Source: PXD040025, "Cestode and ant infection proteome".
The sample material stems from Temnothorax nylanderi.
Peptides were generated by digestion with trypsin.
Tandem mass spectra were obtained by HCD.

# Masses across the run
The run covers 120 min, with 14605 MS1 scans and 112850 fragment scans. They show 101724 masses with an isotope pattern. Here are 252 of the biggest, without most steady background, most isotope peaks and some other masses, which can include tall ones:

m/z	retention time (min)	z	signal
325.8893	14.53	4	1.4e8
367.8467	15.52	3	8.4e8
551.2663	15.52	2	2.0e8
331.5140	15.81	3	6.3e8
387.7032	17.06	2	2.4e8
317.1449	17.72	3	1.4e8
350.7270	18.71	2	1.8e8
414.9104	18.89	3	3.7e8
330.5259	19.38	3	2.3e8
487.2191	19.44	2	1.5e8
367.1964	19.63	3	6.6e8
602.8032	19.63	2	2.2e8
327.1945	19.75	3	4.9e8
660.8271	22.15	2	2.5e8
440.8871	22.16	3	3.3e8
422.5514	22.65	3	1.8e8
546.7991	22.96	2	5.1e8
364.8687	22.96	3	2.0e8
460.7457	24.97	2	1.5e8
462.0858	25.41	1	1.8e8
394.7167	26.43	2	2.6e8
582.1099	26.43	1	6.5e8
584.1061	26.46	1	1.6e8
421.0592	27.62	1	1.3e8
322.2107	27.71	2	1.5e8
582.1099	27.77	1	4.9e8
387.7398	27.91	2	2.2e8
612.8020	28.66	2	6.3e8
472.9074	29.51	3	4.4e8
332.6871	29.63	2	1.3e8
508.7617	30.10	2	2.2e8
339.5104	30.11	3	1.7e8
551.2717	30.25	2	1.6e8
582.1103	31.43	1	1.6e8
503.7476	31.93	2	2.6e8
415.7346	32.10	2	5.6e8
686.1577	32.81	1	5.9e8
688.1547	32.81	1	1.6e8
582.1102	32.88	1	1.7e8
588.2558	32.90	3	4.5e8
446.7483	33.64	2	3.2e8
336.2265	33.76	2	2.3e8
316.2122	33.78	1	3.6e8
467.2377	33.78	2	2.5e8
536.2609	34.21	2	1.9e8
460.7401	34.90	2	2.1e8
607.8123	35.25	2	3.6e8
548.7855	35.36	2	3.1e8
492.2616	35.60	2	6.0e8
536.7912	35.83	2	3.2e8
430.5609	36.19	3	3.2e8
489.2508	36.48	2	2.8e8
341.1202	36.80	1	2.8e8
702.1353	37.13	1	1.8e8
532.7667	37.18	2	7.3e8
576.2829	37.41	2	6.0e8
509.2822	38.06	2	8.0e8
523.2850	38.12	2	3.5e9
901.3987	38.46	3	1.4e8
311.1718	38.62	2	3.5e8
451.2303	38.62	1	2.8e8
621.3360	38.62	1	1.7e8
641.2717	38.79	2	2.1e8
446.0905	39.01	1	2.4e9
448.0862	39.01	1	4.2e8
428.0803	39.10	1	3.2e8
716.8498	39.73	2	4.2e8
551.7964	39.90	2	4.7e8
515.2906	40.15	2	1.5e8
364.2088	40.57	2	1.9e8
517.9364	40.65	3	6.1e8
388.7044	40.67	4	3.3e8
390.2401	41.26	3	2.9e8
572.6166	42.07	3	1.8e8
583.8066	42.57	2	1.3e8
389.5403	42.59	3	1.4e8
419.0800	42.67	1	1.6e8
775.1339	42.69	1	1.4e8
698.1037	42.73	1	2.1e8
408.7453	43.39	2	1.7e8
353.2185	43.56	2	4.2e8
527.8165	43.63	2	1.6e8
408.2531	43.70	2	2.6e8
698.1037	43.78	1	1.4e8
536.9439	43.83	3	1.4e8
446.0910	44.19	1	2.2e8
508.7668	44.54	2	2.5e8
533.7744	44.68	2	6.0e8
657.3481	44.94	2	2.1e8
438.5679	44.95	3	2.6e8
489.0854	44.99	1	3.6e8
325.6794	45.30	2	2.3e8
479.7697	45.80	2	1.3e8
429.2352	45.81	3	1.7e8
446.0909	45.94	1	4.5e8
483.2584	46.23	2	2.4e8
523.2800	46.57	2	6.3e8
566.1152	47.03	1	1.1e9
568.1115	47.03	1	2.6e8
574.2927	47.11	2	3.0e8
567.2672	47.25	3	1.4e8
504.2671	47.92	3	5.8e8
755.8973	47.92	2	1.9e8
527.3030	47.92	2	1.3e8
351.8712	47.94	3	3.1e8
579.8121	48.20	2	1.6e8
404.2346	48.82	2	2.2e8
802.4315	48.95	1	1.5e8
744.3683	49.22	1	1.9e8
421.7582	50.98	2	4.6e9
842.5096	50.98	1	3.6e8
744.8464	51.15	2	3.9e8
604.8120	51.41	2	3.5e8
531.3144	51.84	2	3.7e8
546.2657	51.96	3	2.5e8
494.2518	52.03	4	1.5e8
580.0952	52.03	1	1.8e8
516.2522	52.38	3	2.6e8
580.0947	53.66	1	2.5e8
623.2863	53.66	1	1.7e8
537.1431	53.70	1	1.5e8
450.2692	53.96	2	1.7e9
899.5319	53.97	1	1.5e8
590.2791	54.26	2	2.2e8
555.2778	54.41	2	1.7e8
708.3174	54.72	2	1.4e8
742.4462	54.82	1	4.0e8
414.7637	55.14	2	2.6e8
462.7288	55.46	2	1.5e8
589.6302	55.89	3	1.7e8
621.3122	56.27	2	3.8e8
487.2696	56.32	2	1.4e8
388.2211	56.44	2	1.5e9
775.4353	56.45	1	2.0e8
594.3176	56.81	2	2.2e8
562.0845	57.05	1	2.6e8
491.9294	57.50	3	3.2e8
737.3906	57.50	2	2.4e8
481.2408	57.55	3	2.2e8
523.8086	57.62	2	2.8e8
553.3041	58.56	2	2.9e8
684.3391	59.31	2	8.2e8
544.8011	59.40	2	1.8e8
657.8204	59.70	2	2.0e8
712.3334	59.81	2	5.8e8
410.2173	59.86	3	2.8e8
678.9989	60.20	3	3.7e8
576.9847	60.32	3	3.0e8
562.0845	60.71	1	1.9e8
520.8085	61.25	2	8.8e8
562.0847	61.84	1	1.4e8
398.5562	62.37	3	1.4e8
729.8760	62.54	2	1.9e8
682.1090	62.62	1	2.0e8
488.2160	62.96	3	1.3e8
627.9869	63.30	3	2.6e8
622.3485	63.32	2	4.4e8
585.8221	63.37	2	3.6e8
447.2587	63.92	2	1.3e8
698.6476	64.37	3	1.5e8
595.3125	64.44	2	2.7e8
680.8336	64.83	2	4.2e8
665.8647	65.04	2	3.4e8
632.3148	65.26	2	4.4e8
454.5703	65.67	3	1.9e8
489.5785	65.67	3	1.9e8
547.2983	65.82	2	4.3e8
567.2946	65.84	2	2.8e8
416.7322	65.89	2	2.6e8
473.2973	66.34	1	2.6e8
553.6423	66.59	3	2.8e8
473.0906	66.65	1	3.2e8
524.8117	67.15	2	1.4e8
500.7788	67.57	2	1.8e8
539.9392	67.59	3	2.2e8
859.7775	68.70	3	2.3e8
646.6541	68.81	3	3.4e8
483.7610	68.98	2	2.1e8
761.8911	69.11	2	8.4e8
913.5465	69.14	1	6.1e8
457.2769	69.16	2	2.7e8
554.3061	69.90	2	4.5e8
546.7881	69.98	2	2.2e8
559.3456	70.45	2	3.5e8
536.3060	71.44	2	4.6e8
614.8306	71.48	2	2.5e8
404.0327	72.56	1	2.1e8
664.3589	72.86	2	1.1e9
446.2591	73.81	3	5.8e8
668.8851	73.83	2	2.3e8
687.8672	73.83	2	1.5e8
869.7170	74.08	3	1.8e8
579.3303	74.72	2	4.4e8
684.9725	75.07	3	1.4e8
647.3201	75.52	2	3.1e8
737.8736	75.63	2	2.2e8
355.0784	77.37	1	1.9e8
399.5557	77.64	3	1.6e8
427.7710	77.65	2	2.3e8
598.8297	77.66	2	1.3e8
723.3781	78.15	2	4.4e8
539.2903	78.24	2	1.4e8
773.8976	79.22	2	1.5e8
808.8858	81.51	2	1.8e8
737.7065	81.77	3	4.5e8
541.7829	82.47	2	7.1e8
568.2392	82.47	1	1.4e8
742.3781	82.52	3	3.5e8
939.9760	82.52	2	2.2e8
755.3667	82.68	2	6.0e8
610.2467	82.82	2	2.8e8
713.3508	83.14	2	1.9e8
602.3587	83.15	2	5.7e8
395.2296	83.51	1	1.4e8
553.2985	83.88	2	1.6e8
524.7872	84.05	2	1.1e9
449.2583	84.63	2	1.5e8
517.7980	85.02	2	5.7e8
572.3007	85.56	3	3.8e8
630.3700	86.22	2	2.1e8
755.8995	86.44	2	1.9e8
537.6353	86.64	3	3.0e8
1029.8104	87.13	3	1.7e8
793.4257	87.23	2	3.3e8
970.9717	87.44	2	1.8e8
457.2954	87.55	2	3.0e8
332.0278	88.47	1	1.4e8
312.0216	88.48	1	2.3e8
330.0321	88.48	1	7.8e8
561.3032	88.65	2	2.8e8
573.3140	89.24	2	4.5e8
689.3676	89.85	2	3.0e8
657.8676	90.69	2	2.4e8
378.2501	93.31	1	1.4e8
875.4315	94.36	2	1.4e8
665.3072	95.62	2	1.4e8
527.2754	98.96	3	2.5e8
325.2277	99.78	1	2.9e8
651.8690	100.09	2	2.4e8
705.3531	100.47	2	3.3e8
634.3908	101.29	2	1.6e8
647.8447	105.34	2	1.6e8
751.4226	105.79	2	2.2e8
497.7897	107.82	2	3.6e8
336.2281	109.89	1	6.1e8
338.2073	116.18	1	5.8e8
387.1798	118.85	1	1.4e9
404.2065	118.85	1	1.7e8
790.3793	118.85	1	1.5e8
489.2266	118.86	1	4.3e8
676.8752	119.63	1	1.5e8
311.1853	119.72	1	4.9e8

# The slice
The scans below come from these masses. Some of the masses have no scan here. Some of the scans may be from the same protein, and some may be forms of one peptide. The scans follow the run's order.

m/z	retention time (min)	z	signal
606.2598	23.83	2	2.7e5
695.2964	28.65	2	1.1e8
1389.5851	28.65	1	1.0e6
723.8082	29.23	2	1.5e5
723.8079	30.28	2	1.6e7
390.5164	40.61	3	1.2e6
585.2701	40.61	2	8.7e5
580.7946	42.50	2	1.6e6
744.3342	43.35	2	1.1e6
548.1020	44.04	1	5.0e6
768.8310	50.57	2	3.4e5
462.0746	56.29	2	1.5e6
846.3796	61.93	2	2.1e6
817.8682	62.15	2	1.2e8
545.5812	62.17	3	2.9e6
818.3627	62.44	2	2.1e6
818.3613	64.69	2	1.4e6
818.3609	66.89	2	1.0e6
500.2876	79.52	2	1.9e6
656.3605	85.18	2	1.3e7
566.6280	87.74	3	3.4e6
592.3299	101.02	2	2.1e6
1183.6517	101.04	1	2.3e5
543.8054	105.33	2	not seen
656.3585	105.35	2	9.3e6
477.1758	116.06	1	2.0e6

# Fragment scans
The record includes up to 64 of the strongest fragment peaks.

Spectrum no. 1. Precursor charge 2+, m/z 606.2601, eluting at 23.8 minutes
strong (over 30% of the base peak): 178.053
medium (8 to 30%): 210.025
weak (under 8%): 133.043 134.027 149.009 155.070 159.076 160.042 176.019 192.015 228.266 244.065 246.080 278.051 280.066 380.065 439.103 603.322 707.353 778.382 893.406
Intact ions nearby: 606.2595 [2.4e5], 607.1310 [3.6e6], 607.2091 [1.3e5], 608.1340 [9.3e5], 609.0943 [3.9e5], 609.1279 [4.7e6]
Proposed peptide: TGC(+57.02)DANANNFK (high, 90%)
Source protein: Kunitz-type serine protease inhibitor 2-like (LOC112459688, A0A6J1QGA0, Temnothorax curvispinosus)
Annotated peaks:
- 133.043: Imm-C(cam)
- 159.076: b2
- 707.353: y6
- 778.382: y7
- 893.406: y8

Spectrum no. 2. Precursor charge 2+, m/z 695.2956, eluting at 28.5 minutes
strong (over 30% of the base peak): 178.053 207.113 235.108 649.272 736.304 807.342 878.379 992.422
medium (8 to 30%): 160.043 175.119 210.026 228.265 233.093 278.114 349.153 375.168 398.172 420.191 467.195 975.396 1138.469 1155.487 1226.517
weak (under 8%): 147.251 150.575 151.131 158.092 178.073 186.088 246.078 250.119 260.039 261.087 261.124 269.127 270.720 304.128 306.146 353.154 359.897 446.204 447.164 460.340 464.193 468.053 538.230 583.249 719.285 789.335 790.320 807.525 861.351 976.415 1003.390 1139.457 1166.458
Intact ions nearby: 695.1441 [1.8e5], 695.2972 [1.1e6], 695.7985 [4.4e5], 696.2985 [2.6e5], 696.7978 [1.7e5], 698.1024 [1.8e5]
Proposed peptide: YAYNAASGQC(+57.02)ER (very high, 99%)
Source protein: Kunitz-type serine protease inhibitor 2-like (LOC112459688, A0A6J1QGA0, Temnothorax curvispinosus)
Annotated peaks:
- 158.092: y1-NH3
- 175.119: y1
- 186.088: internal NA
- 207.113: a2
- 235.108: b2
- 250.119: internal YN-CO
- 278.114: internal YN
- 349.153: internal AYN
- 398.172: b3
- 420.191: internal AYNA
- 447.164: y3-NH3
- 464.193: y3
- 583.249: b5
- 649.272: y5
- 719.285: y6-NH3
- 736.304: y6
- 789.335: y7-H2O
- 790.320: y7-NH3
- 807.342: y7
- 861.351: y8-NH3
- 878.379: y8
- 975.396: y9-NH3
- 992.422: y9
- 1138.469: y10-NH3
- 1155.487: y10
- 1226.517: y11

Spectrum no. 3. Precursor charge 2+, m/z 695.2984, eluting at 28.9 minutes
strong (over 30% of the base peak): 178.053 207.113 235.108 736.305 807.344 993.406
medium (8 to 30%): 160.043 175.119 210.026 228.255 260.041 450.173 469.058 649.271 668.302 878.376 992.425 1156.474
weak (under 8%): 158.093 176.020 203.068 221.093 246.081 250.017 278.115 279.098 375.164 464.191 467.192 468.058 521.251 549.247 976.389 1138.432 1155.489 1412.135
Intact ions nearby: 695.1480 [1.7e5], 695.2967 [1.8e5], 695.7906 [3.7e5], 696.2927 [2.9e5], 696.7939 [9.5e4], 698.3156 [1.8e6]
Same precursor as scan 2 and at about the same time. Shared peaks include that scan's y1, y3, y5, y6, y7, y8, y9 and y10.
Proposed peptide: YAYNAASGQC(+57.02)ER (very high, 99%)
Source protein: Kunitz-type serine protease inhibitor 2-like (LOC112459688, A0A6J1QGA0, Temnothorax curvispinosus)
Annotated peaks:
- 158.093: y1-NH3
- 175.119: y1
- 207.113: a2
- 235.108: b2
- 278.115: internal YN
- 464.191: y3
- 649.271: y5
- 736.305: y6
- 807.344: y7
- 878.376: y8
- 992.425: y9
- 1155.489: y10

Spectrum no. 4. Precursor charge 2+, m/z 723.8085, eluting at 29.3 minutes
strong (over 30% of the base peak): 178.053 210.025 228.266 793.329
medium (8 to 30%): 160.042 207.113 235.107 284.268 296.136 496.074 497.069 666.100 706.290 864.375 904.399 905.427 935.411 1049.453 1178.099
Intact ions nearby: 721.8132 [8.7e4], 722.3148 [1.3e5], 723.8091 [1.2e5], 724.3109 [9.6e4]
Against scan 3, this peptide measures about 57.02 Da heavier. Recurring here: that scan's b2. Moved by the same mass: that scan's y5 to 706.290, y6 to 793.329, y7 to 864.375, y8 to 935.411, y9 to 1049.453.
Proposed peptide: YAYNAASGQC(+57.02)E(+57.02)R (moderate, 70%)
Source protein: Kunitz-type serine protease inhibitor 2-like (LOC112459688, A0A6J1QGA0, Temnothorax curvispinosus), if the peptide is right
Annotated peaks:
- 207.113: a2
- 235.107: b2
- 706.290: y5
- 793.329: y6
- 864.375: y7
- 935.411: y8
- 1049.453: y9

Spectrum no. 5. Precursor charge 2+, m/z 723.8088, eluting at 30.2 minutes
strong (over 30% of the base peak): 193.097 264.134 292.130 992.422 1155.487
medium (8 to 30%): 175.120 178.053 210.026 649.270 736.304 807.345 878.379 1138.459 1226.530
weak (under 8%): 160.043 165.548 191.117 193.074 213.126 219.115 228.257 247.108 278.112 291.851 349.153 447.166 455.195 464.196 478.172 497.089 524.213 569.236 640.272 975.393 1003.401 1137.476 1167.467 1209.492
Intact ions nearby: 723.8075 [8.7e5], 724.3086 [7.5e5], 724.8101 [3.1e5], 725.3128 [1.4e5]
Compared with scan 3, the neutral mass is about 57.02 Da heavier. Recurring here: scan 3's y1, y3, y5, y6, y7, y8, y9 and y10. Shifted by that mass: scan 3's b2 to 292.130.
Proposed peptide: (+57.02)-YAYNAASGQC(+57.02)ER (moderate, 80%)
Source protein: Kunitz-type serine protease inhibitor 2-like (LOC112459688, A0A6J1QGA0, Temnothorax curvispinosus), if the peptide is right
Annotated peaks:
- 175.120: y1
- 193.097: a1
- 264.134: a2
- 278.112: internal YN
- 292.130: b2
- 349.153: internal AYN
- 447.166: y3-NH3
- 455.195: b3
- 464.196: y3
- 569.236: b4
- 640.272: b5
- 649.270: y5
- 736.304: y6
- 807.345: y7
- 878.379: y8
- 975.393: y9-NH3
- 992.422: y9
- 1137.476: y10-H2O
- 1138.459: y10-NH3
- 1155.487: y10
- 1209.492: y11-NH3
- 1226.530: y11

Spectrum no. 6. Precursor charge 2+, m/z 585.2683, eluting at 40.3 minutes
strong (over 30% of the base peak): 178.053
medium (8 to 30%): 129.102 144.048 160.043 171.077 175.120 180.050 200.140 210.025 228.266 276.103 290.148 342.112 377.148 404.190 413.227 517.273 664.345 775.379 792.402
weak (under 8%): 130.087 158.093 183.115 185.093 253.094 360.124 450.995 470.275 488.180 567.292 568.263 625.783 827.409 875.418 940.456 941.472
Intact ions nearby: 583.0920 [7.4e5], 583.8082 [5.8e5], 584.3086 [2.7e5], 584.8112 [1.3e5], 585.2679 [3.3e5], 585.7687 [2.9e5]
Proposed peptide: ETM(+15.99)QFLNDR (very high, 98%)
Annotated peaks:
- 158.093: y1-NH3
- 175.120: y1
- 290.148: y2
- 360.124: b3-H2O
- 377.148: internal TM(+15.99)Q
- 404.190: y3
- 488.180: b4-H2O
- 517.273: y4
- 664.345: y5
- 775.379: y6-NH3
- 792.402: y6

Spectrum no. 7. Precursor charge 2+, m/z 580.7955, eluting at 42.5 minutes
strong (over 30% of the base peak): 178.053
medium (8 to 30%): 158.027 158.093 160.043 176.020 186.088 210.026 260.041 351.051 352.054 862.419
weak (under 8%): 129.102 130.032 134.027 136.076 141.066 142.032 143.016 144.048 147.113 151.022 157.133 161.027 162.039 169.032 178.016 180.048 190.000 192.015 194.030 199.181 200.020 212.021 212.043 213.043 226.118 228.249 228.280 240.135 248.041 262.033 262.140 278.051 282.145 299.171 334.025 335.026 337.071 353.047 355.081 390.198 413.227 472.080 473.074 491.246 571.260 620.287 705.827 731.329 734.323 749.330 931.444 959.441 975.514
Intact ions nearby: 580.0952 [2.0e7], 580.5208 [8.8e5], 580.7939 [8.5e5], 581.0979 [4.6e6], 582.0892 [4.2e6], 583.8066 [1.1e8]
Proposed peptide: NAILEETGADK (high, 90%)
Source protein: Uncharacterized protein (DBV15_00093, A0A4S2KDK6, Temnothorax longispinosus)
Annotated peaks:
- 129.102: y1-H2O
- 147.113: y1
- 158.093: a2
- 186.088: b2
- 262.140: y2
- 282.145: b3-NH3
- 299.171: b3
- 390.198: y4
- 491.246: y5
- 620.287: y6
- 749.330: y7
- 862.419: y8

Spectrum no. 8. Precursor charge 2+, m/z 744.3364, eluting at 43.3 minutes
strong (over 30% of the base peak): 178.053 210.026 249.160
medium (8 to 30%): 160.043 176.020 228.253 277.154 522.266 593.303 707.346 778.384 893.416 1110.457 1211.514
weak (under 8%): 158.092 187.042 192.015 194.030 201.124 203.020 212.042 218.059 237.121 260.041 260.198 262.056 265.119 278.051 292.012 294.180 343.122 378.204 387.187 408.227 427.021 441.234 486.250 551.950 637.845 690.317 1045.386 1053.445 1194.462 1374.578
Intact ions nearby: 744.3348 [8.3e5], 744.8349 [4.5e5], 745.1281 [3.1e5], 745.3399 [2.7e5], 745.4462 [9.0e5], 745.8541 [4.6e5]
Compared with scan 1, the neutral mass is about 276.15 Da heavier. Recurring here: scan 1's y6, y7 and y8.
Proposed peptide: IYTGC(+57.02)DANANNFK (very high, 99%)
Source protein: Kunitz-type serine protease inhibitor 2-like (LOC112459688, A0A6J1QGA0, Temnothorax curvispinosus)
Annotated peaks:
- 218.059: internal GC(+57.02)
- 237.121: internal YT-CO
- 249.160: a2
- 265.119: internal YT
- 277.154: b2
- 294.180: y2
- 378.204: b3
- 408.227: y3
- 522.266: y4
- 593.303: y5
- 690.317: y6-NH3
- 707.346: y6
- 778.384: y7
- 893.416: y8
- 1053.445: y9
- 1110.457: y10
- 1194.462: b11
- 1211.514: y11
- 1374.578: y12

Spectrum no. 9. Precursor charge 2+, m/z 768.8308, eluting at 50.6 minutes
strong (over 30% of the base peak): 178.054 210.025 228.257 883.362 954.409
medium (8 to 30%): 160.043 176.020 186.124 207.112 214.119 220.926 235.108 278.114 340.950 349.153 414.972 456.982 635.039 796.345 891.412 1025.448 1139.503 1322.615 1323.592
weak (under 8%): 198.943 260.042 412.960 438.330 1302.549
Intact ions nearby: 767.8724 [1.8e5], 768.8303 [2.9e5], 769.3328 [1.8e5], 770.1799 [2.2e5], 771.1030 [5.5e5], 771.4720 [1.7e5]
Relative to scan 3, this peptide measures about 147.06 Da heavier. The peaks in common include that scan's b2. Moved by the same mass: that scan's y5 to 796.345 (y6 here), y6 to 883.362 (y7 here), y7 to 954.409 (y8 here), y8 to 1025.448 (y9 here), y9 to 1139.503 (y10 here).
Proposed peptide: YAYNAASGQC(+57.02)ERF (very high, 99%)
Source protein: Kunitz-type serine protease inhibitor 2-like (LOC112459688, A0A6J1QGA0, Temnothorax curvispinosus)
Annotated peaks:
- 207.112: a2
- 235.108: b2
- 349.153: internal AYN
- 796.345: y6
- 883.362: y7
- 954.409: y8
- 1025.448: y9
- 1139.503: y10
- 1302.549: y11

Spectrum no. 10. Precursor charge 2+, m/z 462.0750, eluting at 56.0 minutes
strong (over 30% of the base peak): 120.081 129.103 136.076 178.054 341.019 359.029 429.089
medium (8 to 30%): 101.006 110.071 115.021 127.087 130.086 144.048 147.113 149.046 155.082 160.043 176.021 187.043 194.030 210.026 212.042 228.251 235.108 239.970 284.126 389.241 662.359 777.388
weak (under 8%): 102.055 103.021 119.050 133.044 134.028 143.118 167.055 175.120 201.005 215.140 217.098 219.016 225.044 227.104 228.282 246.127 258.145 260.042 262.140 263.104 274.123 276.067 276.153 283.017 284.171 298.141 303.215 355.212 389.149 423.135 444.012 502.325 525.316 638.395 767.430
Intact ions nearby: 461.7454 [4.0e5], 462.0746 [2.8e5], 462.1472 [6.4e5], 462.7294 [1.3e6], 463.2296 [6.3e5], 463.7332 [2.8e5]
Proposed peptide: not identified

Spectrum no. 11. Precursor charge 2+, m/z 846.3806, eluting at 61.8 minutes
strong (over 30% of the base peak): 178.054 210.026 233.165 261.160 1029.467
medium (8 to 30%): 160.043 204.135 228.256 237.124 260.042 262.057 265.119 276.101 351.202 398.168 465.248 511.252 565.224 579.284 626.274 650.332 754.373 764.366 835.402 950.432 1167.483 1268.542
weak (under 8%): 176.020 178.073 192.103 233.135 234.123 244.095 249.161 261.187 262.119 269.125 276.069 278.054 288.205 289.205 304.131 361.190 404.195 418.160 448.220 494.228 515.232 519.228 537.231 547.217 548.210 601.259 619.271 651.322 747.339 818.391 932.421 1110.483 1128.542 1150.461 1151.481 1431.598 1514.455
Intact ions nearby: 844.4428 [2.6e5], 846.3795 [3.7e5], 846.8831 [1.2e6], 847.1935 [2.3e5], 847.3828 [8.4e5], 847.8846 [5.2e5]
Proposed peptide: no peptide assigned

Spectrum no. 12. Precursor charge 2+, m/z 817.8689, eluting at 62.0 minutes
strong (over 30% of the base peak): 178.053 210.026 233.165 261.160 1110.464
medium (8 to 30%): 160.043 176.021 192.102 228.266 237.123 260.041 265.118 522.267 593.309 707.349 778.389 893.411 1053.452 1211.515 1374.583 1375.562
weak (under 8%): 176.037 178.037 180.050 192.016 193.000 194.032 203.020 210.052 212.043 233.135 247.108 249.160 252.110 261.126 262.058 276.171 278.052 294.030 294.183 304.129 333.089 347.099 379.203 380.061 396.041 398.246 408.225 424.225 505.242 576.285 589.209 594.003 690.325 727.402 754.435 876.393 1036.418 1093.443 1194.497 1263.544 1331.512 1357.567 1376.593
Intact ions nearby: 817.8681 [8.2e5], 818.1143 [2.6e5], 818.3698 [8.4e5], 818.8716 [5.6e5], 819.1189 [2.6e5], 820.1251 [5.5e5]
Relative to scan 8, this peptide measures about 147.07 Da heavier. The peaks in common include that scan's y5, y6, y7, y8, y9, y10, y11 and y12. Shifted by that mass: that scan's b2 to 424.225 (b3 here).
Proposed peptide: FIYTGC(+57.02)DANANNFK (very high, 99%)
Source protein: Kunitz-type serine protease inhibitor 2-like (LOC112459688, A0A6J1QGA0, Temnothorax curvispinosus)
Annotated peaks:
- 233.165: a2
- 237.123: internal YT-CO
- 247.108: internal YT-H2O
- 261.160: b2
- 265.118: internal YT
- 276.171: y2-H2O
- 294.183: y2
- 333.089: internal GC(+57.02)D
- 408.225: y3
- 424.225: b3
- 505.242: y4-NH3
- 522.267: y4
- 576.285: y5-NH3
- 593.309: y5
- 690.325: y6-NH3
- 707.349: y6
- 778.389: y7
- 876.393: y8-NH3
- 893.411: y8
- 1036.418: y9-NH3
- 1053.452: y9
- 1093.443: y10-NH3
- 1110.464: y10
- 1194.497: y11-NH3
- 1211.515: y11
- 1357.567: y12-NH3
- 1374.583: y12

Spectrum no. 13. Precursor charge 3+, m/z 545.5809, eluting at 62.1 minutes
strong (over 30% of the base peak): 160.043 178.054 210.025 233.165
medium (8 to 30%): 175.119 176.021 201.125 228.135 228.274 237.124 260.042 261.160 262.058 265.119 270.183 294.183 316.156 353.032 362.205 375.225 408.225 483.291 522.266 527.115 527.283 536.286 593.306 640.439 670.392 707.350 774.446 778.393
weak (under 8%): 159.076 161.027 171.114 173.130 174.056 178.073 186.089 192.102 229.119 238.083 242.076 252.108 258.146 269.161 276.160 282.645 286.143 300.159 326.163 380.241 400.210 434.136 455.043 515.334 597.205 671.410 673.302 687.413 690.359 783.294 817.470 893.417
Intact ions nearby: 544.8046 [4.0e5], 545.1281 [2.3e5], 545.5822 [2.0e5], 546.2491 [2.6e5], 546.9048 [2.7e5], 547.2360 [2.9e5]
Same neutral mass as scan 12, at another charge and at about the same time. The peaks in common include that scan's b2, y2, y3, y4, y5, y6, y7 and y8.
Proposed peptide: FIYTGC(+57.02)DANANNFK (very high, 99%)
Source protein: Kunitz-type serine protease inhibitor 2-like (LOC112459688, A0A6J1QGA0, Temnothorax curvispinosus)
Annotated peaks:
- 233.165: a2
- 261.160: b2
- 294.183: y2
- 408.225: y3
- 522.266: y4
- 593.306: y5
- 707.350: y6
- 778.393: y7
- 893.417: y8

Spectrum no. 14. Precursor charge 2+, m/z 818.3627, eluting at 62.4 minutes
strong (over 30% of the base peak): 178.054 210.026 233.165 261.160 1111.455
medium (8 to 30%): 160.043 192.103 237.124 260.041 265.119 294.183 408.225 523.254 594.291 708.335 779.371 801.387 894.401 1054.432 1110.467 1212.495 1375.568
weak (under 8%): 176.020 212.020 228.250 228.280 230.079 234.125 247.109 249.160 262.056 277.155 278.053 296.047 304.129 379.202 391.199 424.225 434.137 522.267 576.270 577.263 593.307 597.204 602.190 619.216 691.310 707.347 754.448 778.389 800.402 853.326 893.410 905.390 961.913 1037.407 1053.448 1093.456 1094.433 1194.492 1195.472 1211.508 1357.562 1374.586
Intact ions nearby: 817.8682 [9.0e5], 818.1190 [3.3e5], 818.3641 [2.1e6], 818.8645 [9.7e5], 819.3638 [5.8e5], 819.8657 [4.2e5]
Against scan 12, the neutral mass is about 0.99 Da heavier. Recurring here: that scan's b2, b3, y2 and y3. Moved by the same mass: scan 12's y4 to 523.254, y5 to 594.291, y6 to 708.335, y7 to 779.371, y8 to 894.401.
Proposed peptide: FIYTGC(+57.02)DANAN(+0.98)NFK (high, 95%)
Source protein: Kunitz-type serine protease inhibitor 2-like (LOC112459688, A0A6J1QGA0, Temnothorax curvispinosus)
Annotated peaks:
- 230.079: internal N(+0.98)N
- 233.165: a2
- 237.124: internal YT-CO
- 247.109: internal YT-H2O
- 261.160: b2
- 265.119: internal YT
- 277.155: y2-NH3
- 294.183: y2
- 391.199: y3-NH3
- 408.225: y3
- 424.225: b3
- 434.137: internal TGC(+57.02)D
- 523.254: y4
- 577.263: y5-NH3
- 594.291: y5
- 691.310: y6-NH3
- 708.335: y6
- 779.371: y7
- 894.401: y8
- 1037.407: y9-NH3
- 1054.432: y9
- 1094.433: y10-NH3
- 1111.455: y10
- 1194.492: y11-H2O
- 1195.472: y11-NH3
- 1212.495: y11
- 1357.562: y12-H2O
- 1375.568: y12

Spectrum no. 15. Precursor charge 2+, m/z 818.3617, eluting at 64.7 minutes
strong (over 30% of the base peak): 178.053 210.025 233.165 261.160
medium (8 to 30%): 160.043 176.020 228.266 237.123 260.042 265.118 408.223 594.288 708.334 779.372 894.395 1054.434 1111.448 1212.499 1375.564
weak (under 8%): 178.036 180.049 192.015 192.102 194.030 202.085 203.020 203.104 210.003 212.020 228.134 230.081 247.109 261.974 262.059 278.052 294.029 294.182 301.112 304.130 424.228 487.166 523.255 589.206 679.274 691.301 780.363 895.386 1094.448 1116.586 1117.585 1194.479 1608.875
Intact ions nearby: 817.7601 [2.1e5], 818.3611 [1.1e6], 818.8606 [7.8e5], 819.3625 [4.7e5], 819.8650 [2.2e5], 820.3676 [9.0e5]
The same precursor as scan 14, but 2 min later. Shared peaks include that scan's y5, y6, y7, y8, y9, y10, y11 and y12.
Proposed peptide: FIYTGC(+57.02)DANAN(+0.98)NFK (high, 95%)
Source protein: Kunitz-type serine protease inhibitor 2-like (LOC112459688, A0A6J1QGA0, Temnothorax curvispinosus)
Annotated peaks:
- 233.165: a2
- 237.123: internal YT-CO
- 247.109: internal YT-H2O
- 261.160: b2
- 265.118: internal YT
- 294.182: y2
- 408.223: y3
- 424.228: b3
- 523.255: y4
- 594.288: y5
- 679.274: y12-H2O(2+)
- 691.301: y6-NH3
- 708.334: y6
- 779.372: y7
- 894.395: y8
- 1054.434: y9
- 1111.448: y10
- 1194.479: y11-H2O
- 1212.499: y11
- 1375.564: y12

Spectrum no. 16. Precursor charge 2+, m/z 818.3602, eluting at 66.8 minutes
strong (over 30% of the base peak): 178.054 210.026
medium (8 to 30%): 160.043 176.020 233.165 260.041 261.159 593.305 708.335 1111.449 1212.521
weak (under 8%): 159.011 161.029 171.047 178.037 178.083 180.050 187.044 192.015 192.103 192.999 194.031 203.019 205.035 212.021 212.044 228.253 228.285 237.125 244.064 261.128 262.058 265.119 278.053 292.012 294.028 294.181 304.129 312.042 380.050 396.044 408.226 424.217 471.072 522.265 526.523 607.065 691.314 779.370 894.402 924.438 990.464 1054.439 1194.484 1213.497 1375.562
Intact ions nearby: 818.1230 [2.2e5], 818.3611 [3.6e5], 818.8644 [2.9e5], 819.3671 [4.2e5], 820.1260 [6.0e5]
Same precursor as scan 15, but 2 min later. A modification may sit on another residue here, which would move the fragments between the two sites. Shared peaks include scan 15's y2, y3, y6, y7, y8, y9, y10 and y12.
Proposed peptide: FIYTGC(+57.02)DAN(+0.98)ANNFK (very high, 99%)
Source protein: Kunitz-type serine protease inhibitor 2-like (LOC112459688, A0A6J1QGA0, Temnothorax curvispinosus)
Annotated peaks:
- 233.165: a2
- 261.159: b2
- 294.181: y2
- 408.226: y3
- 424.217: b3
- 522.265: y4
- 593.305: y5
- 691.314: y6-NH3
- 708.335: y6
- 779.370: y7
- 894.402: y8
- 1054.439: y9
- 1111.449: y10
- 1194.484: y11-H2O
- 1375.562: y12

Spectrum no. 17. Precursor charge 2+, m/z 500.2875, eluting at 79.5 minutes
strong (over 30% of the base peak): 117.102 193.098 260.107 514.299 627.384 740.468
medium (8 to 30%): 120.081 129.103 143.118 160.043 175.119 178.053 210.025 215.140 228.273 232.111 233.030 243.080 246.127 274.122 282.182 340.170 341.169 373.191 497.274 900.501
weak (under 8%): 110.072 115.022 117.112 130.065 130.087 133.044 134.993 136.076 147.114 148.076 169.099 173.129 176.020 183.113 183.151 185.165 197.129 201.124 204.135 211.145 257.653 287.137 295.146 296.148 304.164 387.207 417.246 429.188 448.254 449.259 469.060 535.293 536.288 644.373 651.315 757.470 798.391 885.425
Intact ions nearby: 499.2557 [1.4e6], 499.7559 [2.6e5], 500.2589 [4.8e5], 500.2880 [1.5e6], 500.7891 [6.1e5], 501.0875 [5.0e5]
Proposed peptide: VC(+57.02)LLPIER (very high, 99%)
Source protein: Kunitz-type serine protease inhibitor 2-like (LOC112459688, A0A6J1QGA0, Temnothorax curvispinosus)
Annotated peaks:
- 133.044: Imm-C(cam)
- 175.119: y1
- 183.151: internal LP-CO
- 211.145: internal LP
- 232.111: a2
- 246.127: internal C(+57.02)L-CO
- 257.653: y4(2+)
- 260.107: b2
- 274.122: internal C(+57.02)L
- 287.137: y2-NH3
- 304.164: y2
- 373.191: b3
- 387.207: internal C(+57.02)LL
- 417.246: y3
- 497.274: y4-NH3
- 514.299: y4
- 627.384: y5
- 740.468: y6
- 900.501: y7

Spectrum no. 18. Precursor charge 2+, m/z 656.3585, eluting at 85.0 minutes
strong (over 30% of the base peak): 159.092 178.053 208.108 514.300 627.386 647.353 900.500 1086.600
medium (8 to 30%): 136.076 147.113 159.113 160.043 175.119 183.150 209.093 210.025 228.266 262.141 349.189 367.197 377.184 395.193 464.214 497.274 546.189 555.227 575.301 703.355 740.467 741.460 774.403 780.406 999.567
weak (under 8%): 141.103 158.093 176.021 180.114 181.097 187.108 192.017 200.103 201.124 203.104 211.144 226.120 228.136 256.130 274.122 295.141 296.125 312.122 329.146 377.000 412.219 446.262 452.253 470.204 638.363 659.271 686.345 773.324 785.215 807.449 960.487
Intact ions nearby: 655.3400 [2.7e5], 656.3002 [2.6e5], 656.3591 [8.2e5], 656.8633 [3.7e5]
Relative to scan 17, the neutral mass is about 312.14 Da heavier. The peaks in common include scan 17's y1, y4, y5, y6 and y7.
Proposed peptide: QPSVC(+57.02)LLPIER (very high, 99%)
Source protein: Kunitz-type serine protease inhibitor 2-like (LOC112459688, A0A6J1QGA0, Temnothorax curvispinosus)
Annotated peaks:
- 158.093: y1-NH3
- 159.113: internal SV-CO
- 175.119: y1
- 183.150: internal LP-CO
- 187.108: internal SV
- 208.108: b2-H2O
- 209.093: b2-NH3
- 211.144: internal LP
- 226.120: b2
- 274.122: internal C(+57.02)L
- 295.141: b3-H2O
- 296.125: b3-NH3
- 395.193: b4-NH3
- 412.219: b4
- 497.274: y4-NH3
- 514.300: y4
- 555.227: b5-NH3
- 627.386: y5
- 647.353: p-H2O(2+)
- 740.467: y6
- 780.406: b7-H2O
- 900.500: y7
- 999.567: y8
- 1086.600: y9

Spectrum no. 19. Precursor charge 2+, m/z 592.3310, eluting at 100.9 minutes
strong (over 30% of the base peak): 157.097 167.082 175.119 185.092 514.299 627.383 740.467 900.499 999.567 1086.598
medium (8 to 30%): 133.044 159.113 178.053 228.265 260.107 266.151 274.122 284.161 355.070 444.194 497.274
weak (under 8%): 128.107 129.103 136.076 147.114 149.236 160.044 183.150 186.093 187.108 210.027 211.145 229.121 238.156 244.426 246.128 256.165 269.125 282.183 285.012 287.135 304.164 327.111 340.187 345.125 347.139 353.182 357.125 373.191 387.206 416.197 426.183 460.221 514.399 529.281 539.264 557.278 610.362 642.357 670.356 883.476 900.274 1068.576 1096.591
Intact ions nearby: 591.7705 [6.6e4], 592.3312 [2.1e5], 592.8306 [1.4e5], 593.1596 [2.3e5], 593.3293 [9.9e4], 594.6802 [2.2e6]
Against scan 18, this peptide measures about 128.06 Da lighter. Shared peaks include that scan's y1, y4, y5, y6, y7, y8 and y9. Shifted by that mass: that scan's b4 to 284.161 (b3 here).
Proposed peptide: PSVC(+57.02)LLPIER (very high, 99%)
Source protein: Kunitz-type serine protease inhibitor 2-like (LOC112459688, A0A6J1QGA0, Temnothorax curvispinosus)
Annotated peaks:
- 133.044: Imm-C(cam)
- 157.097: a2
- 159.113: internal SV-CO
- 167.082: b2-H2O
- 175.119: y1
- 183.150: internal LP-CO
- 185.092: b2
- 187.108: internal SV
- 211.145: internal LP
- 246.128: internal C(+57.02)L-CO
- 256.165: a3
- 260.107: internal VC(+57.02)
- 266.151: b3-H2O
- 274.122: internal C(+57.02)L
- 284.161: b3
- 287.135: y2-NH3
- 304.164: y2
- 340.187: internal PIE
- 347.139: internal SVC(+57.02)
- 373.191: internal VC(+57.02)L
- 387.206: internal C(+57.02)LL
- 416.197: a4
- 426.183: b4-H2O
- 444.194: b4
- 460.221: internal SVC(+57.02)L
- 497.274: y4-NH3
- 514.299: y4
- 529.281: a5
- 539.264: b5-H2O
- 557.278: b5
- 610.362: y5-NH3
- 627.383: y5
- 670.356: b6
- 740.467: y6
- 883.476: y7-NH3
- 900.499: y7
- 999.567: y8
- 1086.598: y9

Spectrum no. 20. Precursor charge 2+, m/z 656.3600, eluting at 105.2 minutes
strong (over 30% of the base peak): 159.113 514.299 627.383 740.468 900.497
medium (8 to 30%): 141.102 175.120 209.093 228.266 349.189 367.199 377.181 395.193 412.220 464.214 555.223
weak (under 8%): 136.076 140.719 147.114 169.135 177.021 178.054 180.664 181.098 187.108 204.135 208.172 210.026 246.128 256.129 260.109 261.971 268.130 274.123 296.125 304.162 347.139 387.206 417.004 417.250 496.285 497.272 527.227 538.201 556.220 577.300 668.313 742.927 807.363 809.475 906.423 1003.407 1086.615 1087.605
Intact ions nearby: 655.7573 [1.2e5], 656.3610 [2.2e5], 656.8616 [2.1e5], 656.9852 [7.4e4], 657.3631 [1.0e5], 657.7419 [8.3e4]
Same precursor as scan 18, but 20 min later. Recurring here: scan 18's b4, y1, y4, y5, y6 and y7.
Proposed peptide: QPSVC(+57.02)LLPIER (very high, 99%)
Source protein: Kunitz-type serine protease inhibitor 2-like (LOC112459688, A0A6J1QGA0, Temnothorax curvispinosus)
Annotated peaks:
- 159.113: internal SV-CO
- 175.120: y1
- 187.108: internal SV
- 209.093: b2-NH3
- 246.128: internal C(+57.02)L-CO
- 260.109: internal VC(+57.02)
- 274.123: internal C(+57.02)L
- 296.125: b3-NH3
- 304.162: y2
- 347.139: internal SVC(+57.02)
- 387.206: internal C(+57.02)LL
- 395.193: b4-NH3
- 412.220: b4
- 417.250: y3
- 496.285: y4-H2O
- 497.272: y4-NH3
- 514.299: y4
- 555.223: b5-NH3
- 627.383: y5
- 668.313: b6-NH3
- 740.468: y6
- 900.497: y7

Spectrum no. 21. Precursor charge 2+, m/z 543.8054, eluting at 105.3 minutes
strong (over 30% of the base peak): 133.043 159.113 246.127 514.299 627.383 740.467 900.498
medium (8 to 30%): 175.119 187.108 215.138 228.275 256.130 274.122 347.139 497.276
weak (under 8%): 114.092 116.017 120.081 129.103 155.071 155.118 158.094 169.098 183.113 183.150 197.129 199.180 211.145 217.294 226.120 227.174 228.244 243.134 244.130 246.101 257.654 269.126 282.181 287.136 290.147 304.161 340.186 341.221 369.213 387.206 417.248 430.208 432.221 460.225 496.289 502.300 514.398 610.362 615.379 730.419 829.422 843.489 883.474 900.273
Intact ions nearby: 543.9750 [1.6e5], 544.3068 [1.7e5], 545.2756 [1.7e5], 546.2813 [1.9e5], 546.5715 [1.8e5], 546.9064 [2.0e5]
Against scan 17, this peptide measures about 87.04 Da heavier. Recurring here: scan 17's y1, y2, y3, y4, y4(2+), y5, y6 and y7. Moved by the same mass: scan 17's b2 to 347.139 (b3 here), b3 to 460.225 (b4 here).
Proposed peptide: SVC(+57.02)LLPIER (very high, 99%)
Source protein: Kunitz-type serine protease inhibitor 2-like (LOC112459688, A0A6J1QGA0, Temnothorax curvispinosus)
Annotated peaks:
- 133.043: Imm-C(cam)
- 158.094: y1-NH3
- 159.113: a2
- 169.098: b2-H2O
- 175.119: y1
- 183.150: internal LP-CO
- 187.108: b2
- 199.180: internal LL-CO
- 211.145: internal LP
- 215.138: internal IE-CO
- 227.174: internal LL
- 243.134: internal IE
- 246.127: internal C(+57.02)L-CO
- 257.654: y4(2+)
- 274.122: internal C(+57.02)L
- 287.136: y2-NH3
- 304.161: y2
- 340.186: internal PIE
- 347.139: b3
- 387.206: internal C(+57.02)LL
- 417.248: y3
- 460.225: b4
- 496.289: y4-H2O
- 497.276: y4-NH3
- 514.299: y4
- 610.362: y5-NH3
- 627.383: y5
- 740.467: y6
- 883.474: y7-NH3
- 900.498: y7

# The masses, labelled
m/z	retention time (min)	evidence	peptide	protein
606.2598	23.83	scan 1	TGC(+57.02)DANANNFK	Kunitz-type serine protease inhibitor 2-like (A0A6J1QGA0)
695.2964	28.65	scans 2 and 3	YAYNAASGQC(+57.02)ER	Kunitz-type serine protease inhibitor 2-like (A0A6J1QGA0)
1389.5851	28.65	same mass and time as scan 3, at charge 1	YAYNAASGQC(+57.02)ER	Kunitz-type serine protease inhibitor 2-like (A0A6J1QGA0)
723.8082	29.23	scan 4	YAYNAASGQC(+57.02)E(+57.02)R (uncertain)	Kunitz-type serine protease inhibitor 2-like (A0A6J1QGA0), if the peptide is right
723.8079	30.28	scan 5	(+57.02)-YAYNAASGQC(+57.02)ER (uncertain)	Kunitz-type serine protease inhibitor 2-like (A0A6J1QGA0), if the peptide is right
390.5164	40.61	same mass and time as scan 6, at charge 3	ETM(+15.99)QFLNDR	-
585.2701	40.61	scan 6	ETM(+15.99)QFLNDR	-
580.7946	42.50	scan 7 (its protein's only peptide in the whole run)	NAILEETGADK	Uncharacterized protein (A0A4S2KDK6) (rests on one peptide)
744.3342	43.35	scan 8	IYTGC(+57.02)DANANNFK	Kunitz-type serine protease inhibitor 2-like (A0A6J1QGA0)
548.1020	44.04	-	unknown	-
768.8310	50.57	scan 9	YAYNAASGQC(+57.02)ERF	Kunitz-type serine protease inhibitor 2-like (A0A6J1QGA0)
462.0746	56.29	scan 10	unknown	-
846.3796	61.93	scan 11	unknown	-
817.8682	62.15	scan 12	FIYTGC(+57.02)DANANNFK	Kunitz-type serine protease inhibitor 2-like (A0A6J1QGA0)
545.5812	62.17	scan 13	FIYTGC(+57.02)DANANNFK	Kunitz-type serine protease inhibitor 2-like (A0A6J1QGA0)
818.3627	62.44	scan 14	FIYTGC(+57.02)DANAN(+0.98)NFK	Kunitz-type serine protease inhibitor 2-like (A0A6J1QGA0)
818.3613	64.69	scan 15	FIYTGC(+57.02)DANAN(+0.98)NFK	Kunitz-type serine protease inhibitor 2-like (A0A6J1QGA0)
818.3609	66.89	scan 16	FIYTGC(+57.02)DAN(+0.98)ANNFK	Kunitz-type serine protease inhibitor 2-like (A0A6J1QGA0)
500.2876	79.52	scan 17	VC(+57.02)LLPIER	Kunitz-type serine protease inhibitor 2-like (A0A6J1QGA0)
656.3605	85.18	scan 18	QPSVC(+57.02)LLPIER	Kunitz-type serine protease inhibitor 2-like (A0A6J1QGA0)
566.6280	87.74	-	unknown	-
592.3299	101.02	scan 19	PSVC(+57.02)LLPIER	Kunitz-type serine protease inhibitor 2-like (A0A6J1QGA0)
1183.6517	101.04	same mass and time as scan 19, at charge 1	PSVC(+57.02)LLPIER	Kunitz-type serine protease inhibitor 2-like (A0A6J1QGA0)
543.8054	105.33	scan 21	SVC(+57.02)LLPIER	Kunitz-type serine protease inhibitor 2-like (A0A6J1QGA0)
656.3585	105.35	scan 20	QPSVC(+57.02)LLPIER	Kunitz-type serine protease inhibitor 2-like (A0A6J1QGA0)
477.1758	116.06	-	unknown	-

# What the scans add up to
- Scans 1, 2, 3, 8, 9, 12, 13, 14, 15, 16, 17, 18, 19, 20 and 21: 9 peptides of Kunitz-type serine protease inhibitor 2-like (LOC112459688, A0A6J1QGA0, Temnothorax curvispinosus). These scans cover residues 25-35 and 45-70 of its 82 residues. Scans 4 and 5 may belong here too.